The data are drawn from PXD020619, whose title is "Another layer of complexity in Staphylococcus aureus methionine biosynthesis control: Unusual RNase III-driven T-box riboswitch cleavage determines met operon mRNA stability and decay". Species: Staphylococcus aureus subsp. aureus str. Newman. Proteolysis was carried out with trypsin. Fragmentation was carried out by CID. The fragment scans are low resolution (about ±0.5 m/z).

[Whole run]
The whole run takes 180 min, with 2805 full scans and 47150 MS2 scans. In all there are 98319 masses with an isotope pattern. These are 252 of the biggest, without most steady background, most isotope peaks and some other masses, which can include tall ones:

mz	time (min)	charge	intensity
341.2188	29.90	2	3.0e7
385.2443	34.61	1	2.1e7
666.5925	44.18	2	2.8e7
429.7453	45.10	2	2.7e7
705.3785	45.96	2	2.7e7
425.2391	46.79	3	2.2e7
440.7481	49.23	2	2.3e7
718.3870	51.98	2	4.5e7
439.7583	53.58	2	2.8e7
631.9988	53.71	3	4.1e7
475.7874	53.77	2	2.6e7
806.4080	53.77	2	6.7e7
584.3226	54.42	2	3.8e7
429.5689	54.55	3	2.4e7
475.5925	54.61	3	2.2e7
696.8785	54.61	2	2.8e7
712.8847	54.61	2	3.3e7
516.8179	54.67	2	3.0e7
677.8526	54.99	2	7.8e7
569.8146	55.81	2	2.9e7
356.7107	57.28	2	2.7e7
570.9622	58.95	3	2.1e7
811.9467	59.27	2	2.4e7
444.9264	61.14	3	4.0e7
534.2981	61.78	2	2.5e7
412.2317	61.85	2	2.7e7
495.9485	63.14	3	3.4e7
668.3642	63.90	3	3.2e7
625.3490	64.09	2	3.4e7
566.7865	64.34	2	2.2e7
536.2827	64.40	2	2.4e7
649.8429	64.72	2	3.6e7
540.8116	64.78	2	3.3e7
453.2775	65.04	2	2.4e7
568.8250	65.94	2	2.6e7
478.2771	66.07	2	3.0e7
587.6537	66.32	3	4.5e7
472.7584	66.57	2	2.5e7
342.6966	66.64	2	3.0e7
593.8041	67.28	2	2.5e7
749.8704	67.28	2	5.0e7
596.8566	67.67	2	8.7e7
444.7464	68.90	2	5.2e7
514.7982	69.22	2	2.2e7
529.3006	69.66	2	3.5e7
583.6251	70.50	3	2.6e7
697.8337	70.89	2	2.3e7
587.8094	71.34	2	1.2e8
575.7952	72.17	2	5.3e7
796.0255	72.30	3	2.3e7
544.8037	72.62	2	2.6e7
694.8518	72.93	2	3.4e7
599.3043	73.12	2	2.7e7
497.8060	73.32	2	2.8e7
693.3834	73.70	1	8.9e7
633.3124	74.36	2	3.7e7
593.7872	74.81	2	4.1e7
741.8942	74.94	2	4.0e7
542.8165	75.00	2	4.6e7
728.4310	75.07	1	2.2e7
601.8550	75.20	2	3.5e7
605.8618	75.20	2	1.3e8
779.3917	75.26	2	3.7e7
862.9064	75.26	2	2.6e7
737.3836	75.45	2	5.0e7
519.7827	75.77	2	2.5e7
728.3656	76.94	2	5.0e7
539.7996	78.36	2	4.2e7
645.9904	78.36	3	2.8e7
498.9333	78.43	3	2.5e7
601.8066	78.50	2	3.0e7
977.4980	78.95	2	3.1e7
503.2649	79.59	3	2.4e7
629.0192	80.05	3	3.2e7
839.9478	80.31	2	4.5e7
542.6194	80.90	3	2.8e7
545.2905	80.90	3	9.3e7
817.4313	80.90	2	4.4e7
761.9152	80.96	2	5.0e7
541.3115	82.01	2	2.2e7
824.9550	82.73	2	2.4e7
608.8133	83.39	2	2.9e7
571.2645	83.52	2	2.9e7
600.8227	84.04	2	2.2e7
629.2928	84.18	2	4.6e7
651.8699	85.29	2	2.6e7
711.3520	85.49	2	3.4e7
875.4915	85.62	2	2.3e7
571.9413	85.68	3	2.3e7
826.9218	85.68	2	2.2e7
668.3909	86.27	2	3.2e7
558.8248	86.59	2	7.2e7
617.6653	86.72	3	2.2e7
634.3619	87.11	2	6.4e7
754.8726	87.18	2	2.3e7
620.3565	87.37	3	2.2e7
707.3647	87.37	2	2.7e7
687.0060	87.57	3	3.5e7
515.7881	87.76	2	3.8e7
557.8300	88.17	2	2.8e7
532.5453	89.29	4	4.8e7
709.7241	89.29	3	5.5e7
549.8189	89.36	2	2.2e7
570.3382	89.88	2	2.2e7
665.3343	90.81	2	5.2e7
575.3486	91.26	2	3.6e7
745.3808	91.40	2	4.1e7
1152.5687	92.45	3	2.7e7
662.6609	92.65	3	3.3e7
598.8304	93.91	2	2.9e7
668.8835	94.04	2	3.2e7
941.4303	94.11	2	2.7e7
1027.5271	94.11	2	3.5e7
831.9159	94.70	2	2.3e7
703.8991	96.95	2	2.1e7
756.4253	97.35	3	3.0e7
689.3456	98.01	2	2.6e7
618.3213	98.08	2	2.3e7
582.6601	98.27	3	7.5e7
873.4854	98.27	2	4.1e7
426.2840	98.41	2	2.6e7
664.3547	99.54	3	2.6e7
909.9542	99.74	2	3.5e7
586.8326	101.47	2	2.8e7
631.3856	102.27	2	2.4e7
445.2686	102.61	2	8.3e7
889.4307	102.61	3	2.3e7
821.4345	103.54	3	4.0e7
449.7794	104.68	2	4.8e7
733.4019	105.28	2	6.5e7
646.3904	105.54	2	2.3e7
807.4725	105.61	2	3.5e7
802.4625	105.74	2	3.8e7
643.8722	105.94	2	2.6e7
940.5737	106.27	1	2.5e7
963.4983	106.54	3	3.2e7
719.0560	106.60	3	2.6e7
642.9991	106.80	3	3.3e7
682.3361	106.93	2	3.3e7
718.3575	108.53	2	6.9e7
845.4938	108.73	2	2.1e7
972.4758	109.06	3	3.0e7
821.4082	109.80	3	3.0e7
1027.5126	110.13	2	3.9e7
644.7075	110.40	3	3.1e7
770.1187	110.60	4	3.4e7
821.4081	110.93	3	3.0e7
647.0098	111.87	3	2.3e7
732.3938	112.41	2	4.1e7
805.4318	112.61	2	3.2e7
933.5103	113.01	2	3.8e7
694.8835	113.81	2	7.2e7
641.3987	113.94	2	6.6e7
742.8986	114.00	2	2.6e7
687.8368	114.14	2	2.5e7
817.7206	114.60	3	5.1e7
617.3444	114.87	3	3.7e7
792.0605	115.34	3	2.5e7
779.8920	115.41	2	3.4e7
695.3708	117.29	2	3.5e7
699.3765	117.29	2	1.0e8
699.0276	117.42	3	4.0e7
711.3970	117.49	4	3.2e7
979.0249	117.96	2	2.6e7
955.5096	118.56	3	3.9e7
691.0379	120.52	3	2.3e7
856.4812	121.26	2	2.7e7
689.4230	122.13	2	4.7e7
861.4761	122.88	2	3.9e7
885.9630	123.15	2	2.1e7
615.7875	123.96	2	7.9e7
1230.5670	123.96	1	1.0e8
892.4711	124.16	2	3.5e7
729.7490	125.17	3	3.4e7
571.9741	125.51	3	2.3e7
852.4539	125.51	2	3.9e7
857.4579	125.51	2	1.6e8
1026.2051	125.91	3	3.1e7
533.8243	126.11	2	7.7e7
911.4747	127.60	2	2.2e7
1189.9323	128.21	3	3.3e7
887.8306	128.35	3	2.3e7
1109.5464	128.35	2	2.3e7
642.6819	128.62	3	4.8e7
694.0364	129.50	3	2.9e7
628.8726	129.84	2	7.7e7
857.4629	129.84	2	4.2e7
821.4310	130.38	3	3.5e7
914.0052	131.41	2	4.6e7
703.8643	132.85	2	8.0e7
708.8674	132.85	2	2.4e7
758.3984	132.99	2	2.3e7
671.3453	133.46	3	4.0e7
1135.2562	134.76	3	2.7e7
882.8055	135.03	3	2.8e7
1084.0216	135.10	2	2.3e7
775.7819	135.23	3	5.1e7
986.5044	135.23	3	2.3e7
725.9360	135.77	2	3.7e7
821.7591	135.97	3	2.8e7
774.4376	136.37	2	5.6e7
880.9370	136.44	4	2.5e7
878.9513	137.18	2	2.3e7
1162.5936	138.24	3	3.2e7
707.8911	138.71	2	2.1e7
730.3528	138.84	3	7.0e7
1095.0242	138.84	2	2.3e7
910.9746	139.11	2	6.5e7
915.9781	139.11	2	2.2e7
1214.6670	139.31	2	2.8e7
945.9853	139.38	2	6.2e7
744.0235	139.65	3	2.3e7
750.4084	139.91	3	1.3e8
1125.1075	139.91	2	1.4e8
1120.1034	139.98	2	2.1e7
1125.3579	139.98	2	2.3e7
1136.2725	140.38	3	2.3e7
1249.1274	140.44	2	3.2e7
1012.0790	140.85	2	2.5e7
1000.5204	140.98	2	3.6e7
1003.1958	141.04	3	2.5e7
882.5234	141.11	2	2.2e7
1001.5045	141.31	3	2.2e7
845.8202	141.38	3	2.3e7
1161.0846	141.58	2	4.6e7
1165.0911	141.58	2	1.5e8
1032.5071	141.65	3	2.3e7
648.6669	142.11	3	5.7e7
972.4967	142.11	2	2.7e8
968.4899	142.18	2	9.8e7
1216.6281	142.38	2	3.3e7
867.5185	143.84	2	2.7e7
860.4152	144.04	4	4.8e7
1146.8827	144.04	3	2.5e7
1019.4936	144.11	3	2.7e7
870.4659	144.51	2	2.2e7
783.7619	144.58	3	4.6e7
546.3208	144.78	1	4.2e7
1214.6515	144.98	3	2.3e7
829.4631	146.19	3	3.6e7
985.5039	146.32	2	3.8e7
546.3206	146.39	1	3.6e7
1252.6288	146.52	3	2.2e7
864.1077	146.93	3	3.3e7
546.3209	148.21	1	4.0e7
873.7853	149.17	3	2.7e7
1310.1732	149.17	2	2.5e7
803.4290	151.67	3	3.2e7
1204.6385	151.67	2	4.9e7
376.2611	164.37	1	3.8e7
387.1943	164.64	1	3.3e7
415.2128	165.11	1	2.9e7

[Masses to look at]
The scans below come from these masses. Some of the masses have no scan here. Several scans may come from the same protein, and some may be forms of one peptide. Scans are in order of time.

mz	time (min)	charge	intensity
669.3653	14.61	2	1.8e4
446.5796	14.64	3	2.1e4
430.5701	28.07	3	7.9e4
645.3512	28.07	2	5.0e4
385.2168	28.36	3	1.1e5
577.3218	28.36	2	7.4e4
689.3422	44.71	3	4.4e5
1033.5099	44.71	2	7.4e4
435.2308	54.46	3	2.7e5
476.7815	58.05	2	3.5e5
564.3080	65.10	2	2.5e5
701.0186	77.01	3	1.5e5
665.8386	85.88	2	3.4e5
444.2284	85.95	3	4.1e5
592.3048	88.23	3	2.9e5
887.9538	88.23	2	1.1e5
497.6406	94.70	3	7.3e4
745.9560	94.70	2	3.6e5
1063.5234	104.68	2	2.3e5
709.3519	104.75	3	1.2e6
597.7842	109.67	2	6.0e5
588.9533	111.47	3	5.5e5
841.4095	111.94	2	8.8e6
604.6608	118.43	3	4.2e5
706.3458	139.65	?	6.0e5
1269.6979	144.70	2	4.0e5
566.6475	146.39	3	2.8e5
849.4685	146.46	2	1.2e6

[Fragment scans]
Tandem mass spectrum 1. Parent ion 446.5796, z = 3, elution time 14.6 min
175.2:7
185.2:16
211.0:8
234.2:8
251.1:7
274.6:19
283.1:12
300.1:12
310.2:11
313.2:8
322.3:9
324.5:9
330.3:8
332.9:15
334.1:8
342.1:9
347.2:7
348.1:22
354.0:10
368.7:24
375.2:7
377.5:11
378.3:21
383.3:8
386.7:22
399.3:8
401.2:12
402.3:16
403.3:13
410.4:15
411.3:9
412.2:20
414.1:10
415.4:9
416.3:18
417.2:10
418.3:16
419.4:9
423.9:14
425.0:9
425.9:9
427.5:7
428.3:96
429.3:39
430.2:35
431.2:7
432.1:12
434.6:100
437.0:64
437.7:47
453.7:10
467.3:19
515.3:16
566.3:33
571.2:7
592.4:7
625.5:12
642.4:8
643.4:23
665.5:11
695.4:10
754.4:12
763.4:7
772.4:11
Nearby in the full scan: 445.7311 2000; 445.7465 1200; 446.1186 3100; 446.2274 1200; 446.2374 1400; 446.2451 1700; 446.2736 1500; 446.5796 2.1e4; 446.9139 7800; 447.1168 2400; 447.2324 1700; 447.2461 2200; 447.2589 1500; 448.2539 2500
Peptide candidates: {"K[+8.0142]ASATVEQTSTAK[+8.0142]": "firm"}
Fragment matches: 414.1: y4 | 515.3: y5 | 643.4: y6 | 322.3: y6++ | 772.4: y7 | 386.7: y7++ | 467.3: b5 | 234.2: b5++ | 695.4: b7 | 412.2: b8++ | 310.2: y3-NH3 | 427.5: y8-H2O++ | 348.1: b7++ or b4-H2O

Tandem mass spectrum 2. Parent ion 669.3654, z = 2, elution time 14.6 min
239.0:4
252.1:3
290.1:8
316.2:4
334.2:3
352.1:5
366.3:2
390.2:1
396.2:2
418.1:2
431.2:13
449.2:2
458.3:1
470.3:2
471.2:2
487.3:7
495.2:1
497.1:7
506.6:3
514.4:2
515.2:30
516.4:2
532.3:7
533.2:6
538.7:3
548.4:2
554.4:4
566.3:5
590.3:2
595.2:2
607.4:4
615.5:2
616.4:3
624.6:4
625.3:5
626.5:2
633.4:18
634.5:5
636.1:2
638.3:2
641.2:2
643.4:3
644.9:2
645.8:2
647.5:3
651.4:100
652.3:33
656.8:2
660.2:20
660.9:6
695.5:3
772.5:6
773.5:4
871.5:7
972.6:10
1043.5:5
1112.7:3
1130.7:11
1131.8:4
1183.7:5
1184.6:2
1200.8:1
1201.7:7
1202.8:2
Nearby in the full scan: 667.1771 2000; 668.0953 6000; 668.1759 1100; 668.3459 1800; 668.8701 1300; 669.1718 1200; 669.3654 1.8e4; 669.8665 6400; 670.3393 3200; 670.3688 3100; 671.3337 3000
The same neutral mass as scan 1, at another charge and at about the same time. The peaks in common include that scan's b7, y5, y6 and y7.
Peptide candidates: {"K[+8.0142]ASATVEQTSTAK[+8.0142]": "firm"}
Fragment matches: 515.2: y5 | 643.4: y6 | 772.5: y7 | 871.5: y8 | 972.6: y9 | 1043.5: y10 | 1130.7: y11 | 1201.7: y12 | 566.3: b6 | 695.5: b7 | 396.2: y4-H2O | 625.3: y6-H2O | 548.4: b6-H2O | 660.2: parent-H2O++ | 516.4: y5 iso1 | 626.5: y6-H2O iso1 | 773.5: y7 iso1 | 1131.8: y11 iso1 | 1202.8: y12 iso1

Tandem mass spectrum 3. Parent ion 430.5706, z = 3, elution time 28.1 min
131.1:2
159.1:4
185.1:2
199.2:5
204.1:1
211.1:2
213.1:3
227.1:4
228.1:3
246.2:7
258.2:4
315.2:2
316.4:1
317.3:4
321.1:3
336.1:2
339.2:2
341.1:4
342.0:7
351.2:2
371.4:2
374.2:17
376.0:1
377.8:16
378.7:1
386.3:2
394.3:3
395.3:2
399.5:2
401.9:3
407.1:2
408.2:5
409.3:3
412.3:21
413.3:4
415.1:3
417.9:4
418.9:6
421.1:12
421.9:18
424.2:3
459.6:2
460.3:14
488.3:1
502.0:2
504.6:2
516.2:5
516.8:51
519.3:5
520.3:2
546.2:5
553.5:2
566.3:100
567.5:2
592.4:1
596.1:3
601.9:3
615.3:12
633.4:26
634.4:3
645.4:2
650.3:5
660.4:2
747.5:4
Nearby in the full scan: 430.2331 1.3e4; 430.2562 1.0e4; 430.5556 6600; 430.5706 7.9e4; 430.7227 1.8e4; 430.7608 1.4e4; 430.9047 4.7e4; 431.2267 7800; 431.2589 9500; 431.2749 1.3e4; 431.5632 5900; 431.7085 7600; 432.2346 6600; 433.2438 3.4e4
Peptide candidates: {"SAVINQLHNQR[+10.0083]": "firm"}
Fragment matches: 185.1: y1 | 460.3: y7++ | 516.8: y8++ | 566.3: y9++ | 601.9: y10++ | 159.1: b2 | 258.2: b3 | 371.4: b4 | 131.1: a2

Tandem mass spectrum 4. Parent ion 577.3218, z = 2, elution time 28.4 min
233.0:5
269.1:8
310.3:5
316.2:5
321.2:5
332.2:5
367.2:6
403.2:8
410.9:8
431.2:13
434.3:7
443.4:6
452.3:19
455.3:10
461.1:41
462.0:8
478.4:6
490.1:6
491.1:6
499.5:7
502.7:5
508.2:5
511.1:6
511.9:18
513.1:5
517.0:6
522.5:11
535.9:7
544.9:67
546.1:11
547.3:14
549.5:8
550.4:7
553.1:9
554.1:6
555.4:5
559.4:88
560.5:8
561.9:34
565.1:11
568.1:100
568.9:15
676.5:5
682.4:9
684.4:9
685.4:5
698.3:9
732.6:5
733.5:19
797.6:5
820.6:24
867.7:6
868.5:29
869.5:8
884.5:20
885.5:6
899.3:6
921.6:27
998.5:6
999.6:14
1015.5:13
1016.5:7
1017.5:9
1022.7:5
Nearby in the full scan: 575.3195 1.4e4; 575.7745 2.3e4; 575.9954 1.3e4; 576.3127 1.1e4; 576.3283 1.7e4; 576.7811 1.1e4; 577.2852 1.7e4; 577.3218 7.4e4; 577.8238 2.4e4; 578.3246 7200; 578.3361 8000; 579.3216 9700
Peptide candidates: {"MTTSGEIIR[+10.0083]K[+8.0142]": "firm"}
Fragment matches: 321.2: y2 | 434.3: y3 | 676.5: y5 | 733.5: y6 | 820.6: y7 | 410.9: y7++ | 921.6: y8 | 461.1: y8++ | 1022.7: y9 | 511.9: y9++ | 478.4: b5 | 999.6: b9 | 452.3: y8-H2O++ | 316.2: b3-H2O | 403.2: b4-H2O | 568.1: parent-H2O++

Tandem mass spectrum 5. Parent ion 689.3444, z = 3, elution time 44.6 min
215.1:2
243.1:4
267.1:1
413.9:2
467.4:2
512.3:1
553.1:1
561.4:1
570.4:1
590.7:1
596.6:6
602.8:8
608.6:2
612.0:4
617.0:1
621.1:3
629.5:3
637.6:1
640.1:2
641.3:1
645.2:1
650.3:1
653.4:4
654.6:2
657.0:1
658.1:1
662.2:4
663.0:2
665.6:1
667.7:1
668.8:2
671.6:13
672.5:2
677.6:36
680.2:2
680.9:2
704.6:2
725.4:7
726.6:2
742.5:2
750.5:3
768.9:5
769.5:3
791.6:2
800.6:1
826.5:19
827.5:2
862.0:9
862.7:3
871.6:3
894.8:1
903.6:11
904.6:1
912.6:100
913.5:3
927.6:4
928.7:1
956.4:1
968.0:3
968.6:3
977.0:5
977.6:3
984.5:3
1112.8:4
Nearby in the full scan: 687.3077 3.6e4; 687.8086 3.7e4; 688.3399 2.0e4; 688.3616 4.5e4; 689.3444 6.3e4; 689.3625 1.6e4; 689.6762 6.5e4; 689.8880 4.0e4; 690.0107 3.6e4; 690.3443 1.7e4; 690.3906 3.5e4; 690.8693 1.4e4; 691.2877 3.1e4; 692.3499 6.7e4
Peptide candidates: {"IETADEK[+8.0142]TNETTEEIQAK[+8.0142]": "firm"}
Fragment matches: 596.6: y5 | 725.4: y6 | 826.5: y7 | 927.6: y8 | 704.6: y12++ | 768.9: y13++ | 862.0: y15++ | 912.6: y16++ | 977.0: y17++ | 243.1: b2 | 621.1: b11++ | 671.6: b12++ | 903.6: y16-H2O++ | 602.8: y16-H2O+++ | 726.6: y6 iso1 | 827.5: y7 iso1 | 928.7: y8 iso1

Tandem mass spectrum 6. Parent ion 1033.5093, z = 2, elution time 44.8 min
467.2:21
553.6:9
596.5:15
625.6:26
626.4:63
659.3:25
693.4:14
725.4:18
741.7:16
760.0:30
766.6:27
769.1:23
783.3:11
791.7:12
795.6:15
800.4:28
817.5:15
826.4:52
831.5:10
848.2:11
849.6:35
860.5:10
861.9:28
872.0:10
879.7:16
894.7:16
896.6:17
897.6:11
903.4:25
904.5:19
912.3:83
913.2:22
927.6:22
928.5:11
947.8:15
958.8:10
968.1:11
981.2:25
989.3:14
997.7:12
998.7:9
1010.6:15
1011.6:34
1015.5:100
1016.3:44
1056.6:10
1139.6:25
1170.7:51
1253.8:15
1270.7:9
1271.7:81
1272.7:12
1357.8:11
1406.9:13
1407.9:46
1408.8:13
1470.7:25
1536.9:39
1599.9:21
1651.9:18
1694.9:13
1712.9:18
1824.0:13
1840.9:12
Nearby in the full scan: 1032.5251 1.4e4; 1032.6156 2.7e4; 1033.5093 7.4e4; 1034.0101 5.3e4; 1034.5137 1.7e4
The same neutral mass as scan 5, in a different charge state and at about the same time. Shared peaks include that scan's y5, y6, y7, y8, y13++ and y15++.
Peptide candidates: {"IETADEK[+8.0142]TNETTEEIQAK[+8.0142]": "firm"}
Fragment matches: 467.2: y4 | 596.5: y5 | 725.4: y6 | 826.4: y7 | 927.6: y8 | 1056.6: y9 | 1170.7: y10 | 1271.7: y11 | 1407.9: y12 | 1536.9: y13 | 769.1: y13++ | 1651.9: y14 | 861.9: y15++ | 1824.0: y16 | 659.3: b6 | 795.6: b7 | 896.6: b8 | 1010.6: b9 | 1139.6: b10 | 1470.7: b13 | 1599.9: b14 | 1712.9: b15 | 1840.9: b16 | 1253.8: y11-H2O | 760.0: y13-H2O++ | 879.7: b8-NH3 | 1694.9: b15-H2O | 912.3: y16++ or b16-H2O++ | 897.6: b8 iso1 | 928.5: y8 iso1 | 1272.7: y11 iso1 | 1408.8: y12 iso1

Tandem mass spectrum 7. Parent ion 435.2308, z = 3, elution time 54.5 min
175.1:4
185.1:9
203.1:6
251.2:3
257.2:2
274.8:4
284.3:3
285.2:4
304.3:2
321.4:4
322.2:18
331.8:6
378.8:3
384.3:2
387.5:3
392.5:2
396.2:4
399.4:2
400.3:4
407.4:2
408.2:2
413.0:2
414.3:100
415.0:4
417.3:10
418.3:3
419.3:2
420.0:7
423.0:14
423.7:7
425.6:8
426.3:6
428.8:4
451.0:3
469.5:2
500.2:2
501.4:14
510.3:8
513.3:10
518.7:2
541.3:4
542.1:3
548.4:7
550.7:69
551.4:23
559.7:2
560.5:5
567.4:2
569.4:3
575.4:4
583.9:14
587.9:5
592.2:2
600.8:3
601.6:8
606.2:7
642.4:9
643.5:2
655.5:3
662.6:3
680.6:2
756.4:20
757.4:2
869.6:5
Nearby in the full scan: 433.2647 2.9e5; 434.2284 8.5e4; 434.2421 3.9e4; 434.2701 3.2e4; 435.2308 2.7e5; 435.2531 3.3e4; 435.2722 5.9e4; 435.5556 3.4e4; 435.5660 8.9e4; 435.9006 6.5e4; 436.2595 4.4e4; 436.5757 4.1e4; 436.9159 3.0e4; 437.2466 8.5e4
Peptide candidates: {"HFVEENLLHR[+10.0083]": "firm"}
Fragment matches: 185.1: y1 | 322.2: y2 | 548.4: y4 | 331.8: y5++ | 510.3: y8++ | 583.9: y9++ | 285.2: b2 | 384.3: b3 | 513.3: b4 | 642.4: b5 | 756.4: b6 | 378.8: b6++ | 869.6: b7 | 304.3: y2-H2O | 417.3: y3-H2O | 501.4: y8-H2O++ | 551.4: b9-H2O++ | 643.5: b5 iso1 | 757.4: b6 iso1

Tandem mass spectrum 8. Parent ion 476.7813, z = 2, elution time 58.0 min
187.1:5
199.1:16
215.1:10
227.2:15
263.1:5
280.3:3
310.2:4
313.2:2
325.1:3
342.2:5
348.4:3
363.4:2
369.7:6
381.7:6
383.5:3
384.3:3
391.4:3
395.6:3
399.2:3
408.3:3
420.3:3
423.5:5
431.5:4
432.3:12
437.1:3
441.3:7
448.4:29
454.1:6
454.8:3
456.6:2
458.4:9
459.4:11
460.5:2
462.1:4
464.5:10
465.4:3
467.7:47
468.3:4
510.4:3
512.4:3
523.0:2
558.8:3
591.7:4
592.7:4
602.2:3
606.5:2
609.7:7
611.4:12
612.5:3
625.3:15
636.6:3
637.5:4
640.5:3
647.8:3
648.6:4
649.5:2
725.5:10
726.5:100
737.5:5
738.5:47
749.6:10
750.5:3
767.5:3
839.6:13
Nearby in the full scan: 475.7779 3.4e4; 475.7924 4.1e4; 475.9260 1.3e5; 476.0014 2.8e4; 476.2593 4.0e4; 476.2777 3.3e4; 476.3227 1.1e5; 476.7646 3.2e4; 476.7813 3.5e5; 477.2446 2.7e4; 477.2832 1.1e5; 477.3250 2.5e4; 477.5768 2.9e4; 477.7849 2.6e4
Peptide candidates: {"ILDGLQTGK[+8.0142]": "firm"}
Fragment matches: 313.2: y3 | 441.3: y4 | 611.4: y6 | 726.5: y7 | 839.6: y8 | 227.2: b2 | 342.2: b3 | 399.2: b4 | 512.4: b5 | 640.5: b6 | 199.1: a2 | 467.7: parent-H2O++ | 612.5: y6 iso1

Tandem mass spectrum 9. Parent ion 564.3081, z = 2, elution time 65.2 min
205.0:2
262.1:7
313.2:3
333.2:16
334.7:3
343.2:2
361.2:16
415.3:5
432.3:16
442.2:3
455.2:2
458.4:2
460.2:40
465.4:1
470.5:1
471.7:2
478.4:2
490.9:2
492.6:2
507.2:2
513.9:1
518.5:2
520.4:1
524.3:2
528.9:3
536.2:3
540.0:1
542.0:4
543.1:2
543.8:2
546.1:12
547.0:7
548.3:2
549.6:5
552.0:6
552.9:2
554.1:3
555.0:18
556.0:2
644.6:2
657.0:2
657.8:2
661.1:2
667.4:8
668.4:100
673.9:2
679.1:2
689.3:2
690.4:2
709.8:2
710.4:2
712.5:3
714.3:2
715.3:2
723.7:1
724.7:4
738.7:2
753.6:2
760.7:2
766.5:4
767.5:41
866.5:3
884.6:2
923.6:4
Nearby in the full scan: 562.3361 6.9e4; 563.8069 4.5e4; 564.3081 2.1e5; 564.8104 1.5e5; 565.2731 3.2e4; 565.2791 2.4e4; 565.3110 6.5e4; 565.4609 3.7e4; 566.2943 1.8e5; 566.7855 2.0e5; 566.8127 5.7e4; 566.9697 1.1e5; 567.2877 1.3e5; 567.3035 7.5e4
Peptide candidates: {"FGGVVPEVASR[+10.0083]": "firm"}
Fragment matches: 668.4: y6 | 334.7: y6++ | 767.5: y7 | 866.5: y8 | 923.6: y9 | 205.0: b2 | 262.1: b3 | 361.2: b4 | 460.2: b5 | 333.2: a4 | 432.3: a5 | 555.0: parent-H2O++

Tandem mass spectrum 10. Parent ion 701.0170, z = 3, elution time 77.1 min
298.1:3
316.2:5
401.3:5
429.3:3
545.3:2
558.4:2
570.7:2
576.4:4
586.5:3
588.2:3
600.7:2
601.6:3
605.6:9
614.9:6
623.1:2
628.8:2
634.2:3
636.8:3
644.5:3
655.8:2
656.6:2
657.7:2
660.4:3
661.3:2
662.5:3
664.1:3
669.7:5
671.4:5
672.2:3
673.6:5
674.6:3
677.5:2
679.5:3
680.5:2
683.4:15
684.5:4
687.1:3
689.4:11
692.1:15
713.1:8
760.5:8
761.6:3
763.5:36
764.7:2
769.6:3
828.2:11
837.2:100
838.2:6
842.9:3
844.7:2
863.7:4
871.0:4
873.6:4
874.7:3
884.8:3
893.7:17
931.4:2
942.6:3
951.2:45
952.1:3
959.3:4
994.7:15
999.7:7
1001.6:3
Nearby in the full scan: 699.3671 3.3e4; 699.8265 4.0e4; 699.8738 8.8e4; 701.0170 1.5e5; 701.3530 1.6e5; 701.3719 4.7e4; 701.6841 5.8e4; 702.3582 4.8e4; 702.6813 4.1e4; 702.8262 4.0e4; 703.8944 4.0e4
Peptide candidates: {"LSDIFTSQHAQLSQQMTR[+10.0083]": "firm"}
Fragment matches: 545.3: y4 | 760.5: y6 | 873.6: y7 | 1001.6: y8 | 605.6: y10++ | 713.1: y12++ | 763.5: y13++ | 837.2: y14++ | 893.7: y15++ | 951.2: y16++ | 994.7: y17++ | 316.2: b3 | 429.3: b4 | 576.4: b5 | 677.5: b6 | 614.9: b11++ | 671.4: b12++ | 828.2: y14-H2O++ | 761.6: y6 iso1

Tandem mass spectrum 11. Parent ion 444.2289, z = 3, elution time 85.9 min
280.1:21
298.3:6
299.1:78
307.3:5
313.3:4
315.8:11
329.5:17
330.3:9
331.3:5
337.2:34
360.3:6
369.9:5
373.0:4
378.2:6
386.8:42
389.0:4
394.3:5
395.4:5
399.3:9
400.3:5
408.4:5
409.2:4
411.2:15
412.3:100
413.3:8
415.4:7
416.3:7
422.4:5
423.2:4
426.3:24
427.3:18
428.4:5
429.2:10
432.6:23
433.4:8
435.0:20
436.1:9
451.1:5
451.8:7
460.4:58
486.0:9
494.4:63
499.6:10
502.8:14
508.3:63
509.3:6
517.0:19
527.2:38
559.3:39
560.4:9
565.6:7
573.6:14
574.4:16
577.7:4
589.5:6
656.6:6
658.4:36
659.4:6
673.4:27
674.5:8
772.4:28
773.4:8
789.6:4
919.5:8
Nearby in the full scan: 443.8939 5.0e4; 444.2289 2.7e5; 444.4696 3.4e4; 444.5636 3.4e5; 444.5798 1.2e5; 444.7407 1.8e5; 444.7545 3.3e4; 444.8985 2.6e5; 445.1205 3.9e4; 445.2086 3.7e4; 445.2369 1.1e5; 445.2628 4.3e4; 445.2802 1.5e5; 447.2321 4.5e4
Peptide candidates: {"K[+8.0142]QDFMNFLNR[+10.0083]": "firm"}
Fragment matches: 299.1: y2 | 412.3: y3 | 559.3: y4 | 280.1: y4++ | 673.4: y5 | 337.2: y5++ | 527.2: b4 | 658.4: b5 | 329.5: b5++ | 772.4: b6 | 386.8: b6++ | 919.5: b7 | 460.4: b7++ | 517.0: b8++ | 413.3: y3 iso1 | 560.4: y4 iso1 | 659.4: b5 iso1 | 674.5: y5 iso1 | 773.4: b6 iso1

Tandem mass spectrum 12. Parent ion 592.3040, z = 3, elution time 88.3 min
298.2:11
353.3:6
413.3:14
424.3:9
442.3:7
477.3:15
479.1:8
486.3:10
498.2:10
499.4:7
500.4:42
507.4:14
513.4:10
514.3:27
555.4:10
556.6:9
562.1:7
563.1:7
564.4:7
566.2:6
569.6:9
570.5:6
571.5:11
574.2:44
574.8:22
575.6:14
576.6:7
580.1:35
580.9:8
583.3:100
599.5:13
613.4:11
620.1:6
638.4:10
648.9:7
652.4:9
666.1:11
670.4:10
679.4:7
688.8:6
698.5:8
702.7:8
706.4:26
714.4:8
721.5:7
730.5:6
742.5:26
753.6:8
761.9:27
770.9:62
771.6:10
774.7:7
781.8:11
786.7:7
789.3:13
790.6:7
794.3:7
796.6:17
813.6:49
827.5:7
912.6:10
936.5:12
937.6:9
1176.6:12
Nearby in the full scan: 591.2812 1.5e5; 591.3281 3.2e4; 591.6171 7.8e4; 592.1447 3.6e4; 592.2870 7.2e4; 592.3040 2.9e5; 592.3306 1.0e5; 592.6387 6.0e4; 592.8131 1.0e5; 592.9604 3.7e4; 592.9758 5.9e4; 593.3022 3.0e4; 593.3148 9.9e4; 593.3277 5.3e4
Peptide candidates: {"AYEDLEK[+8.0142]DGFVTTIR[+10.0083]": "firm"}
Fragment matches: 298.2: y2 | 500.4: y4 | 599.5: y5 | 648.9: y11++ | 706.4: y12++ | 770.9: y13++ | 479.1: b4 | 721.5: b6 | 1176.6: b10 | 638.4: b11++ | 688.8: b12++ | 583.3: y10-H2O++ | 574.2: b5-H2O | 580.1: b10-H2O++ | 730.5: b13-H2O++

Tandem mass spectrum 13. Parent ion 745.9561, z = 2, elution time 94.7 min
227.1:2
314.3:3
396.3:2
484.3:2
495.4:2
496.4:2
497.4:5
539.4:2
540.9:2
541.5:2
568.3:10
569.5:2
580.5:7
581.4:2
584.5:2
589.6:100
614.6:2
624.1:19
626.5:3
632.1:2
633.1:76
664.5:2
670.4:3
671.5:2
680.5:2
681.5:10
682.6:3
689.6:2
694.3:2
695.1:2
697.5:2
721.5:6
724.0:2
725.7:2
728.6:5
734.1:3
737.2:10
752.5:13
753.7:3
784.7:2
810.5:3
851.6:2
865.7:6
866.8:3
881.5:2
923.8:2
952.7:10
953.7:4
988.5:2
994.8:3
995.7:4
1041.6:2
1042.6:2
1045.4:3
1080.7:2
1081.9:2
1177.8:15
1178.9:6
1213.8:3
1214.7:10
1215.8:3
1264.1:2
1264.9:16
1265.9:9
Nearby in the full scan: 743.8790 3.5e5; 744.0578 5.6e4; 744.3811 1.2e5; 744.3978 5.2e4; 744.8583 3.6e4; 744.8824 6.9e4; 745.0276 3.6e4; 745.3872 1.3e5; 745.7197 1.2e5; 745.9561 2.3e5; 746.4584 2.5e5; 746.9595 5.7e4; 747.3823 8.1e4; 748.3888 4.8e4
Peptide candidates: {"LISPQSIAIATAAVK[+8.0142]": "firm"}
Fragment matches: 396.3: y4 | 497.4: y5 | 568.3: y6 | 681.5: y7 | 752.5: y8 | 865.7: y9 | 952.7: y10 | 540.9: y11++ | 1177.8: y12 | 589.6: y12++ | 1264.9: y13 | 633.1: y13++ | 314.3: b3 | 539.4: b5 | 626.5: b6 | 810.5: b8 | 923.8: b9 | 994.8: b10 | 664.5: y7-NH3 | 624.1: y13-H2O++ | 721.5: b7-H2O | 737.2: parent-H2O++ | 569.5: y6 iso1 | 682.6: y7 iso1 | 753.7: y8 iso1 | 866.8: y9 iso1 | 953.7: y10 iso1 | 1178.9: y12 iso1 | 1265.9: y13 iso1

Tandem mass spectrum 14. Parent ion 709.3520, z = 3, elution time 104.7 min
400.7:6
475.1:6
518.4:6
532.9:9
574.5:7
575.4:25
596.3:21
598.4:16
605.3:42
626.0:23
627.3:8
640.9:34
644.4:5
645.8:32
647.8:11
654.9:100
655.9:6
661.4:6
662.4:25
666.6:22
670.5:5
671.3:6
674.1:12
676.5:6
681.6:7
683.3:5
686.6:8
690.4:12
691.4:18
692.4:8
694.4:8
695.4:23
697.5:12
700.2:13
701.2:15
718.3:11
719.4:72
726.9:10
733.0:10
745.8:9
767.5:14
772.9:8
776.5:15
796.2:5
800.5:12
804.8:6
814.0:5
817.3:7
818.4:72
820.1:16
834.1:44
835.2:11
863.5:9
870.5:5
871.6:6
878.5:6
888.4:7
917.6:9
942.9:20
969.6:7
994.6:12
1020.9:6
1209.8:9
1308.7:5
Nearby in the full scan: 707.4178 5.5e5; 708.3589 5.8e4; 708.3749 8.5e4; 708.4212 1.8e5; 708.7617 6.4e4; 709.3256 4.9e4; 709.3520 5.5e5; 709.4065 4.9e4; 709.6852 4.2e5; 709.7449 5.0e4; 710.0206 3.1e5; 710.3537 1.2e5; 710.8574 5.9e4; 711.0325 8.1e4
Peptide candidates: {"LASEHDIDLSQVVGSGFEGR[+10.0083]": "firm"}
Fragment matches: 518.4: y4 | 575.4: y5 | 662.4: y6 | 719.4: y7 | 818.4: y8 | 917.6: y9 | 994.6: b9 | 1209.8: b11 | 605.3: b11++ | 1308.7: b12 | 654.9: b12++ | 733.0: b14++ | 776.5: b15++ | 878.5: b17++ | 942.9: b18++ | 644.4: y6-H2O | 800.5: y8-H2O | 596.3: b11-H2O++ | 645.8: b12-H2O++ | 695.4: b13-H2O++ | 767.5: b15-H2O++ | 863.5: y16++ or b8-H2O

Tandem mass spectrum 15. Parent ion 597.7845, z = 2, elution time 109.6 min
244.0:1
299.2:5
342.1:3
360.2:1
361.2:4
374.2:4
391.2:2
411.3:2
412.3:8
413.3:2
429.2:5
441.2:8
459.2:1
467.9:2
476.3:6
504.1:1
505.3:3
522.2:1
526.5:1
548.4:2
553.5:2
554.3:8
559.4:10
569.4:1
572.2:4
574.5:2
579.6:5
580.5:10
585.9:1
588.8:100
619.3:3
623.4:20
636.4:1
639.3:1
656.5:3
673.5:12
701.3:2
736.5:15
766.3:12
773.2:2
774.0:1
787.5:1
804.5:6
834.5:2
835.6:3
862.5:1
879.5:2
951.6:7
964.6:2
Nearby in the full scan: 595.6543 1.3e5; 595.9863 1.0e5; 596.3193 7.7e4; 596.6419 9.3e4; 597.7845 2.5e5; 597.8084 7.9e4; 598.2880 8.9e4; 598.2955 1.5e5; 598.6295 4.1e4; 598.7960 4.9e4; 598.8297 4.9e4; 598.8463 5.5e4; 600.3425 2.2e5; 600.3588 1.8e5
Relative to scan 11, this peptide measures about 136.11 Da lighter. The peaks in common include scan 11's y2, y3, y4 and y5. Moved by the same mass: that scan's b4 to 391.2 (b3 here), b5 to 522.2 (b4 here).
Peptide candidates: {"QDFMNFLNR[+10.0083]": "firm"}
Fragment matches: 299.2: y2 | 412.3: y3 | 559.4: y4 | 673.5: y5 | 804.5: y6 | 951.6: y7 | 476.3: y7++ | 391.2: b3 | 522.2: b4 | 656.5: y5-NH3 | 374.2: b3-NH3 | 505.3: b4-NH3 | 619.3: b5-NH3 | 766.3: b6-NH3 | 588.8: parent-H2O++ | 413.3: y3 iso1

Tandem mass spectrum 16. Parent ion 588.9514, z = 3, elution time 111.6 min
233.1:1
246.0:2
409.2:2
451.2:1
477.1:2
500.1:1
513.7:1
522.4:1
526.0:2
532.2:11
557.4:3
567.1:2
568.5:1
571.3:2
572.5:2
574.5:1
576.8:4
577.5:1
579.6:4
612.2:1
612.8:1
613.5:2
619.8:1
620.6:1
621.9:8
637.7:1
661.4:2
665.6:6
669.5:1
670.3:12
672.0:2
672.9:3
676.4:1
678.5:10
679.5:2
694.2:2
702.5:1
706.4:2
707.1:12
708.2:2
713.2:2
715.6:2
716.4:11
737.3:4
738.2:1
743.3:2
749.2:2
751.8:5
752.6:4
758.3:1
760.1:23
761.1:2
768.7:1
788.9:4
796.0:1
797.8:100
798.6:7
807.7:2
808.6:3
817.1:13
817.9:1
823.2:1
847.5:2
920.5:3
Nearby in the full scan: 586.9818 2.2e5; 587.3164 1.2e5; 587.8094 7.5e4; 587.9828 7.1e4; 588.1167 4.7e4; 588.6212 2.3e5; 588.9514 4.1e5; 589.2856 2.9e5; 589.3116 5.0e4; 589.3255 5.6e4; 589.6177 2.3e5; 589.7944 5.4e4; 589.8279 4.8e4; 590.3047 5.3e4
Peptide candidates: {"AVYSFMAMMEQIHAK[+8.0142]": "tentative"}
Fragment matches: 672.9: y11++ | 797.8: y13++ | 788.9: y13-H2O++ | 572.5: b10-H2O++ | 716.4: y12++ or y6-NH3

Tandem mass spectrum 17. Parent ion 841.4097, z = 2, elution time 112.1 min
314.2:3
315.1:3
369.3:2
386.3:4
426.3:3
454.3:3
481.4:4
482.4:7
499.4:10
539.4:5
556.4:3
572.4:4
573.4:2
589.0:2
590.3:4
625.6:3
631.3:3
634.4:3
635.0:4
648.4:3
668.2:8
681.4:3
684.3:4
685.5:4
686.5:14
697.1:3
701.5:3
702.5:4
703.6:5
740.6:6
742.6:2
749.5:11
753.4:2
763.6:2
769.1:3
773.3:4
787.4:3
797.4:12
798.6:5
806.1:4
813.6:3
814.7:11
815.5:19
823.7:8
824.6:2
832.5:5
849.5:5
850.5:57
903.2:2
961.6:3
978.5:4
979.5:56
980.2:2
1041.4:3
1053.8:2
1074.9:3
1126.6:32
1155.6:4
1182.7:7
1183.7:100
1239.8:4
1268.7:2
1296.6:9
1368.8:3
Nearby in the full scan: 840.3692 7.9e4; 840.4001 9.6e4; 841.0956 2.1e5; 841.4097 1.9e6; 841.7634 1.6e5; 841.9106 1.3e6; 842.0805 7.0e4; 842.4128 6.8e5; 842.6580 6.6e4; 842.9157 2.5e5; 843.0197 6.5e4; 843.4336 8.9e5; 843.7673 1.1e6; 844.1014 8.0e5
Peptide candidates: {"ALSNLGFEPYFEER[+10.0083]": "firm"}
Fragment matches: 314.2: y2 | 590.3: y4 | 753.4: y5 | 850.5: y6 | 979.5: y7 | 1126.6: y8 | 1183.7: y9 | 1296.6: y10 | 749.5: y12++ | 806.1: y13++ | 386.3: b4 | 499.4: b5 | 556.4: b6 | 703.6: b7 | 1239.8: b11 | 1368.8: b12 | 426.3: y3-NH3 | 572.4: y4-H2O | 369.3: b4-NH3 | 481.4: b5-H2O | 482.4: b5-NH3 | 539.4: b6-NH3 | 685.5: b7-H2O | 686.5: b7-NH3 | 815.5: b8-NH3

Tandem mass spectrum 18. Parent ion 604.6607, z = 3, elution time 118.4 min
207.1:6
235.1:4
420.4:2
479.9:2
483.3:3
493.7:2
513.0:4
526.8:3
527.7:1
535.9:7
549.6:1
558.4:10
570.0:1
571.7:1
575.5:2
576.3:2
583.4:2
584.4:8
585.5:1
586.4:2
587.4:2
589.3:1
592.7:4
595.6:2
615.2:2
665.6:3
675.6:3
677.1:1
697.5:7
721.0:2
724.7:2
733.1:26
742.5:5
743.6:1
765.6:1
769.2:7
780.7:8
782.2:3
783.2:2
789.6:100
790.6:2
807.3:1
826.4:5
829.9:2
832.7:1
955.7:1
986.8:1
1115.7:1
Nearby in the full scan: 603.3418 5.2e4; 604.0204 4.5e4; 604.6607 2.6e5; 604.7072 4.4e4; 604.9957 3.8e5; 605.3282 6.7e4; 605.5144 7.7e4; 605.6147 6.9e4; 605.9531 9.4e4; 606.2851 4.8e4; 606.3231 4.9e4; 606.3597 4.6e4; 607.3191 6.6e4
Peptide candidates: {"SFIDR[+10.0083]LPFELTEAQK[+8.0142]": "firm"}
Fragment matches: 483.3: y4 | 584.4: y5 | 697.5: y6 | 826.4: y7 | 535.9: y9++ | 675.6: y11++ | 733.1: y12++ | 789.6: y13++ | 235.1: b2 | 742.5: b6 | 1115.7: b9 | 558.4: b9++ | 665.6: b11++ | 207.1: a2 | 585.5: y5 iso1 | 743.6: b6 iso1

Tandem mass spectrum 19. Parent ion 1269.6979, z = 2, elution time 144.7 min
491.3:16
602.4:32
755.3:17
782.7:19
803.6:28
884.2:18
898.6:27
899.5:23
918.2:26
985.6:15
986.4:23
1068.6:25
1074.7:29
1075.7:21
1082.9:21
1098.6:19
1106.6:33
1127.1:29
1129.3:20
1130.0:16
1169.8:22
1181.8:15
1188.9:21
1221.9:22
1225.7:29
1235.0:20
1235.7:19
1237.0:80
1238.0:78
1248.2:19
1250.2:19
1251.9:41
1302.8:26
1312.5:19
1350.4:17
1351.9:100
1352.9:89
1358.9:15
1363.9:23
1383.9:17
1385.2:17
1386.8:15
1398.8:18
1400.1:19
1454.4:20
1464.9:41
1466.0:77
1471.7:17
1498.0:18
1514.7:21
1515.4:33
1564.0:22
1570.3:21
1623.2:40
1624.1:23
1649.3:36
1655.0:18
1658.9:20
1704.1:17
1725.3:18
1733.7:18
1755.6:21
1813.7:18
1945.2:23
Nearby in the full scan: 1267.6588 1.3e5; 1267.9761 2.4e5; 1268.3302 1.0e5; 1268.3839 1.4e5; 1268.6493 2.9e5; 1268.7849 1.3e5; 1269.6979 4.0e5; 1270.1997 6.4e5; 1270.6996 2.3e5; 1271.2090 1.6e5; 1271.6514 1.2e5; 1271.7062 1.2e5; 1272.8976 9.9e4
Peptide candidates: {"ILLC[+57.0215]DEATSALDPATTASILTLLK[+8.0142]": "fair"}
Fragment matches: 1068.6: y10 | 1237.0: y12 | 1351.9: y13 | 1464.9: y14 | 1623.2: y16 | 1074.7: b10 | 1302.8: b12 | 898.6: b8-H2O | 985.6: b9-H2O | 1169.8: b11-H2O | 1655.0: b16-H2O | 1075.7: b10 iso1 | 1238.0: y12 iso1 | 1352.9: y13 iso1 | 1624.1: y16 iso1

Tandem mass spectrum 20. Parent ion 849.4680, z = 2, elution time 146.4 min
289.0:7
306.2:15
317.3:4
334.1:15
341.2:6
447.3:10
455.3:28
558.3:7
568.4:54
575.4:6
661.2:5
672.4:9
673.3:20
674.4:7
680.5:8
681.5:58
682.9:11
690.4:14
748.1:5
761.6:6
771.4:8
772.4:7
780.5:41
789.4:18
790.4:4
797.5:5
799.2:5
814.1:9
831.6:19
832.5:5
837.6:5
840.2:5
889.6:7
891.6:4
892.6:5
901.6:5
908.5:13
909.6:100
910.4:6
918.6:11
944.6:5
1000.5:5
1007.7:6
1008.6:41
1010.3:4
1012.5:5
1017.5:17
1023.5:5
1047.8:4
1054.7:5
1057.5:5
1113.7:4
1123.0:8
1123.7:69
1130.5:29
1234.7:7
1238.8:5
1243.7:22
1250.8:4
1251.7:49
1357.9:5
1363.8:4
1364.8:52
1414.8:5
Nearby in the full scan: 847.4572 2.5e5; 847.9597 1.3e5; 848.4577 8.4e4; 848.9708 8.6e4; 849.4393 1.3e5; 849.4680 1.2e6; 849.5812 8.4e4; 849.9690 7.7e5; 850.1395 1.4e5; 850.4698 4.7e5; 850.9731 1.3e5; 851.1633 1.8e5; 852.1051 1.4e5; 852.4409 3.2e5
Peptide candidates: {"WFLQDVEVLINGVR[+10.0083]": "firm"}
Fragment matches: 341.2: y3 | 455.3: y4 | 568.4: y5 | 681.5: y6 | 780.5: y7 | 909.6: y8 | 1008.6: y9 | 1123.7: y10 | 1251.7: y11 | 1364.8: y12 | 682.9: y12++ | 334.1: b2 | 447.3: b3 | 575.4: b4 | 690.4: b5 | 789.4: b6 | 918.6: b7 | 1017.5: b8 | 1130.5: b9 | 1243.7: b10 | 1357.9: b11 | 1414.8: b12 | 891.6: y8-H2O | 892.6: y8-NH3 | 1234.7: y11-NH3 | 558.3: b4-NH3 | 672.4: b5-H2O | 673.3: b5-NH3 | 771.4: b6-H2O | 901.6: b7-NH3 | 1000.5: b8-NH3 | 1113.7: b9-NH3 | 306.2: a2 | 761.6: a6 | 674.4: b5-NH3 iso1 | 790.4: b6 iso1 | 910.4: y8 iso1

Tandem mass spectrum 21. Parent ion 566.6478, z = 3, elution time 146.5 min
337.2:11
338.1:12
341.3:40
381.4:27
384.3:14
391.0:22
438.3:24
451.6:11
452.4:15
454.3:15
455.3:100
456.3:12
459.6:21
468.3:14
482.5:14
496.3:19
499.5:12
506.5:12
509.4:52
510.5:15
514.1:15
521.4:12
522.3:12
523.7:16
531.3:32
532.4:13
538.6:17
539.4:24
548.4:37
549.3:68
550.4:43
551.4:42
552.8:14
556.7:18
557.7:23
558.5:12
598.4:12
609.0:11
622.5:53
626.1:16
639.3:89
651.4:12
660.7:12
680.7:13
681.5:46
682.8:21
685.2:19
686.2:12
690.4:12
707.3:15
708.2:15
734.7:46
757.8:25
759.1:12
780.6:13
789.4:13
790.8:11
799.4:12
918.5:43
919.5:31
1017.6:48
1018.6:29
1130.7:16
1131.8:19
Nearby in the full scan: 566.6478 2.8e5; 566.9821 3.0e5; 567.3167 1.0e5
The same neutral mass as scan 20, in a different charge state and at about the same time. Recurring here: scan 20's b6, b7, b8, b9, y3, y4, y6 and y7.
Peptide candidates: {"WFLQDVEVLINGVR[+10.0083]": "firm"}
Fragment matches: 341.3: y3 | 455.3: y4 | 681.5: y6 | 780.6: y7 | 391.0: y7++ | 690.4: b5 | 789.4: b6 | 918.5: b7 | 1017.6: b8 | 509.4: b8++ | 1130.7: b9 | 622.5: b10++ | 708.2: b12++ | 438.3: y4-NH3 | 456.3: y4 iso1 | 919.5: b7 iso1 | 1018.6: b8 iso1

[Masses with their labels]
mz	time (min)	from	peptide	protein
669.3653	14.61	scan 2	K[+8.0142]ASATVEQTSTAK[+8.0142]	Dihydrolipoamide acetyltransferase component of pyruvate dehydrogenase complex (A0A0H3K8P0)
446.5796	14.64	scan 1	K[+8.0142]ASATVEQTSTAK[+8.0142]	Dihydrolipoamide acetyltransferase component of pyruvate dehydrogenase complex (A0A0H3K8P0)
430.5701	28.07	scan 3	SAVINQLHNQR[+10.0083]	tsaD
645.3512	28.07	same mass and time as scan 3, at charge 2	SAVINQLHNQR[+10.0083]	tsaD
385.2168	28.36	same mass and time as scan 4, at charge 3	MTTSGEIIR[+10.0083]K[+8.0142]	nrdF
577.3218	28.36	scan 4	MTTSGEIIR[+10.0083]K[+8.0142]	nrdF
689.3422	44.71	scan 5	IETADEK[+8.0142]TNETTEEIQAK[+8.0142]	Dihydrolipoamide acetyltransferase component of pyruvate dehydrogenase complex (A0A0H3K8P0)
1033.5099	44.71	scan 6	IETADEK[+8.0142]TNETTEEIQAK[+8.0142]	Dihydrolipoamide acetyltransferase component of pyruvate dehydrogenase complex (A0A0H3K8P0)
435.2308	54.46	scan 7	HFVEENLLHR[+10.0083]	recG
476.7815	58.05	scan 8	ILDGLQTGK[+8.0142]	Dihydrolipoamide acetyltransferase component of pyruvate dehydrogenase complex (A0A0H3K8P0)
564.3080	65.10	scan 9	FGGVVPEVASR[+10.0083]	tsaD
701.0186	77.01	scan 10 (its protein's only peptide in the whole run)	LSDIFTSQHAQLSQQMTR[+10.0083]	Aldose 1-epimerase (A0A0H3KIG5) (rests on one peptide)
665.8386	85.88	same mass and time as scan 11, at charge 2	K[+8.0142]QDFMNFLNR[+10.0083]	Uncharacterized protein (A0A0H3K9T6)
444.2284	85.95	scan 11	K[+8.0142]QDFMNFLNR[+10.0083]	Uncharacterized protein (A0A0H3K9T6)
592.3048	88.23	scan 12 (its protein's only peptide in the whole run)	AYEDLEK[+8.0142]DGFVTTIR[+10.0083]	GntR family regulatory protein (A0A0H3KHM2) (rests on one peptide)
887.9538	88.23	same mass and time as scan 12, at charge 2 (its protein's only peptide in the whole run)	AYEDLEK[+8.0142]DGFVTTIR[+10.0083]	GntR family regulatory protein (A0A0H3KHM2) (rests on one peptide)
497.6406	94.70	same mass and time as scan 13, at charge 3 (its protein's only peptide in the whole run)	LISPQSIAIATAAVK[+8.0142]	L-lactate permease (A0A0H3KII2) (rests on one peptide)
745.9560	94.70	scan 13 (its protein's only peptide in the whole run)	LISPQSIAIATAAVK[+8.0142]	L-lactate permease (A0A0H3KII2) (rests on one peptide)
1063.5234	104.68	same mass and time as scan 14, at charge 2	LASEHDIDLSQVVGSGFEGR[+10.0083]	Dihydrolipoamide acetyltransferase component of pyruvate dehydrogenase complex (A0A0H3K8P0)
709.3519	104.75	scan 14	LASEHDIDLSQVVGSGFEGR[+10.0083]	Dihydrolipoamide acetyltransferase component of pyruvate dehydrogenase complex (A0A0H3K8P0)
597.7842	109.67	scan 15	QDFMNFLNR[+10.0083]	Uncharacterized protein (A0A0H3K9T6)
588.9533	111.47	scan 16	AVYSFMAMMEQIHAK[+8.0142] (uncertain)	nrdF, if the peptide is right
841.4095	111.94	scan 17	ALSNLGFEPYFEER[+10.0083]	nrdF
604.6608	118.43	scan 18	SFIDR[+10.0083]LPFELTEAQK[+8.0142]	recG
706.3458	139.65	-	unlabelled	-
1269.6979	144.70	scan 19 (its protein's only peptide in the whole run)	ILLC[+57.0215]DEATSALDPATTASILTLLK[+8.0142] (uncertain)	metN1, if the peptide is right (rests on one peptide)
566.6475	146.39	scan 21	WFLQDVEVLINGVR[+10.0083]	rapA
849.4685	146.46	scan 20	WFLQDVEVLINGVR[+10.0083]	rapA

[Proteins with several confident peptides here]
- Scans 1, 2, 5, 6, 8 and 14: 4 peptides of Dihydrolipoamide acetyltransferase component of pyruvate dehydrogenase complex (NWMN_1421, A0A0H3K8P0). These scans cover residues 74-91, 102-114, 131-150 and 396-404 of its 424 residues.
- Scans 3 and 9: 2 peptides of tRNA N6-adenosine threonylcarbamoyltransferase (tsaD, A6QIP6). These scans cover residues 43-53 and 218-228 of its 341 residues.
- Scans 4 and 17: 2 peptides of ribonucleoside-diphosphate reductase (nrdF, A0A0H3K6R4). These scans cover residues 181-190 and 264-277 of its 323 residues. Scan 16 may belong here too.
- Scans 7 and 18: 2 peptides of ATP-dependent DNA helicase RecG (recG, P64324). These scans cover residues 256-270 and 674-683 of its 686 residues.
- Scans 11 and 15: 2 peptides of Uncharacterized protein (NWMN_2087, A0A0H3K9T6). These scans cover residues 68-77 of its 79 residues.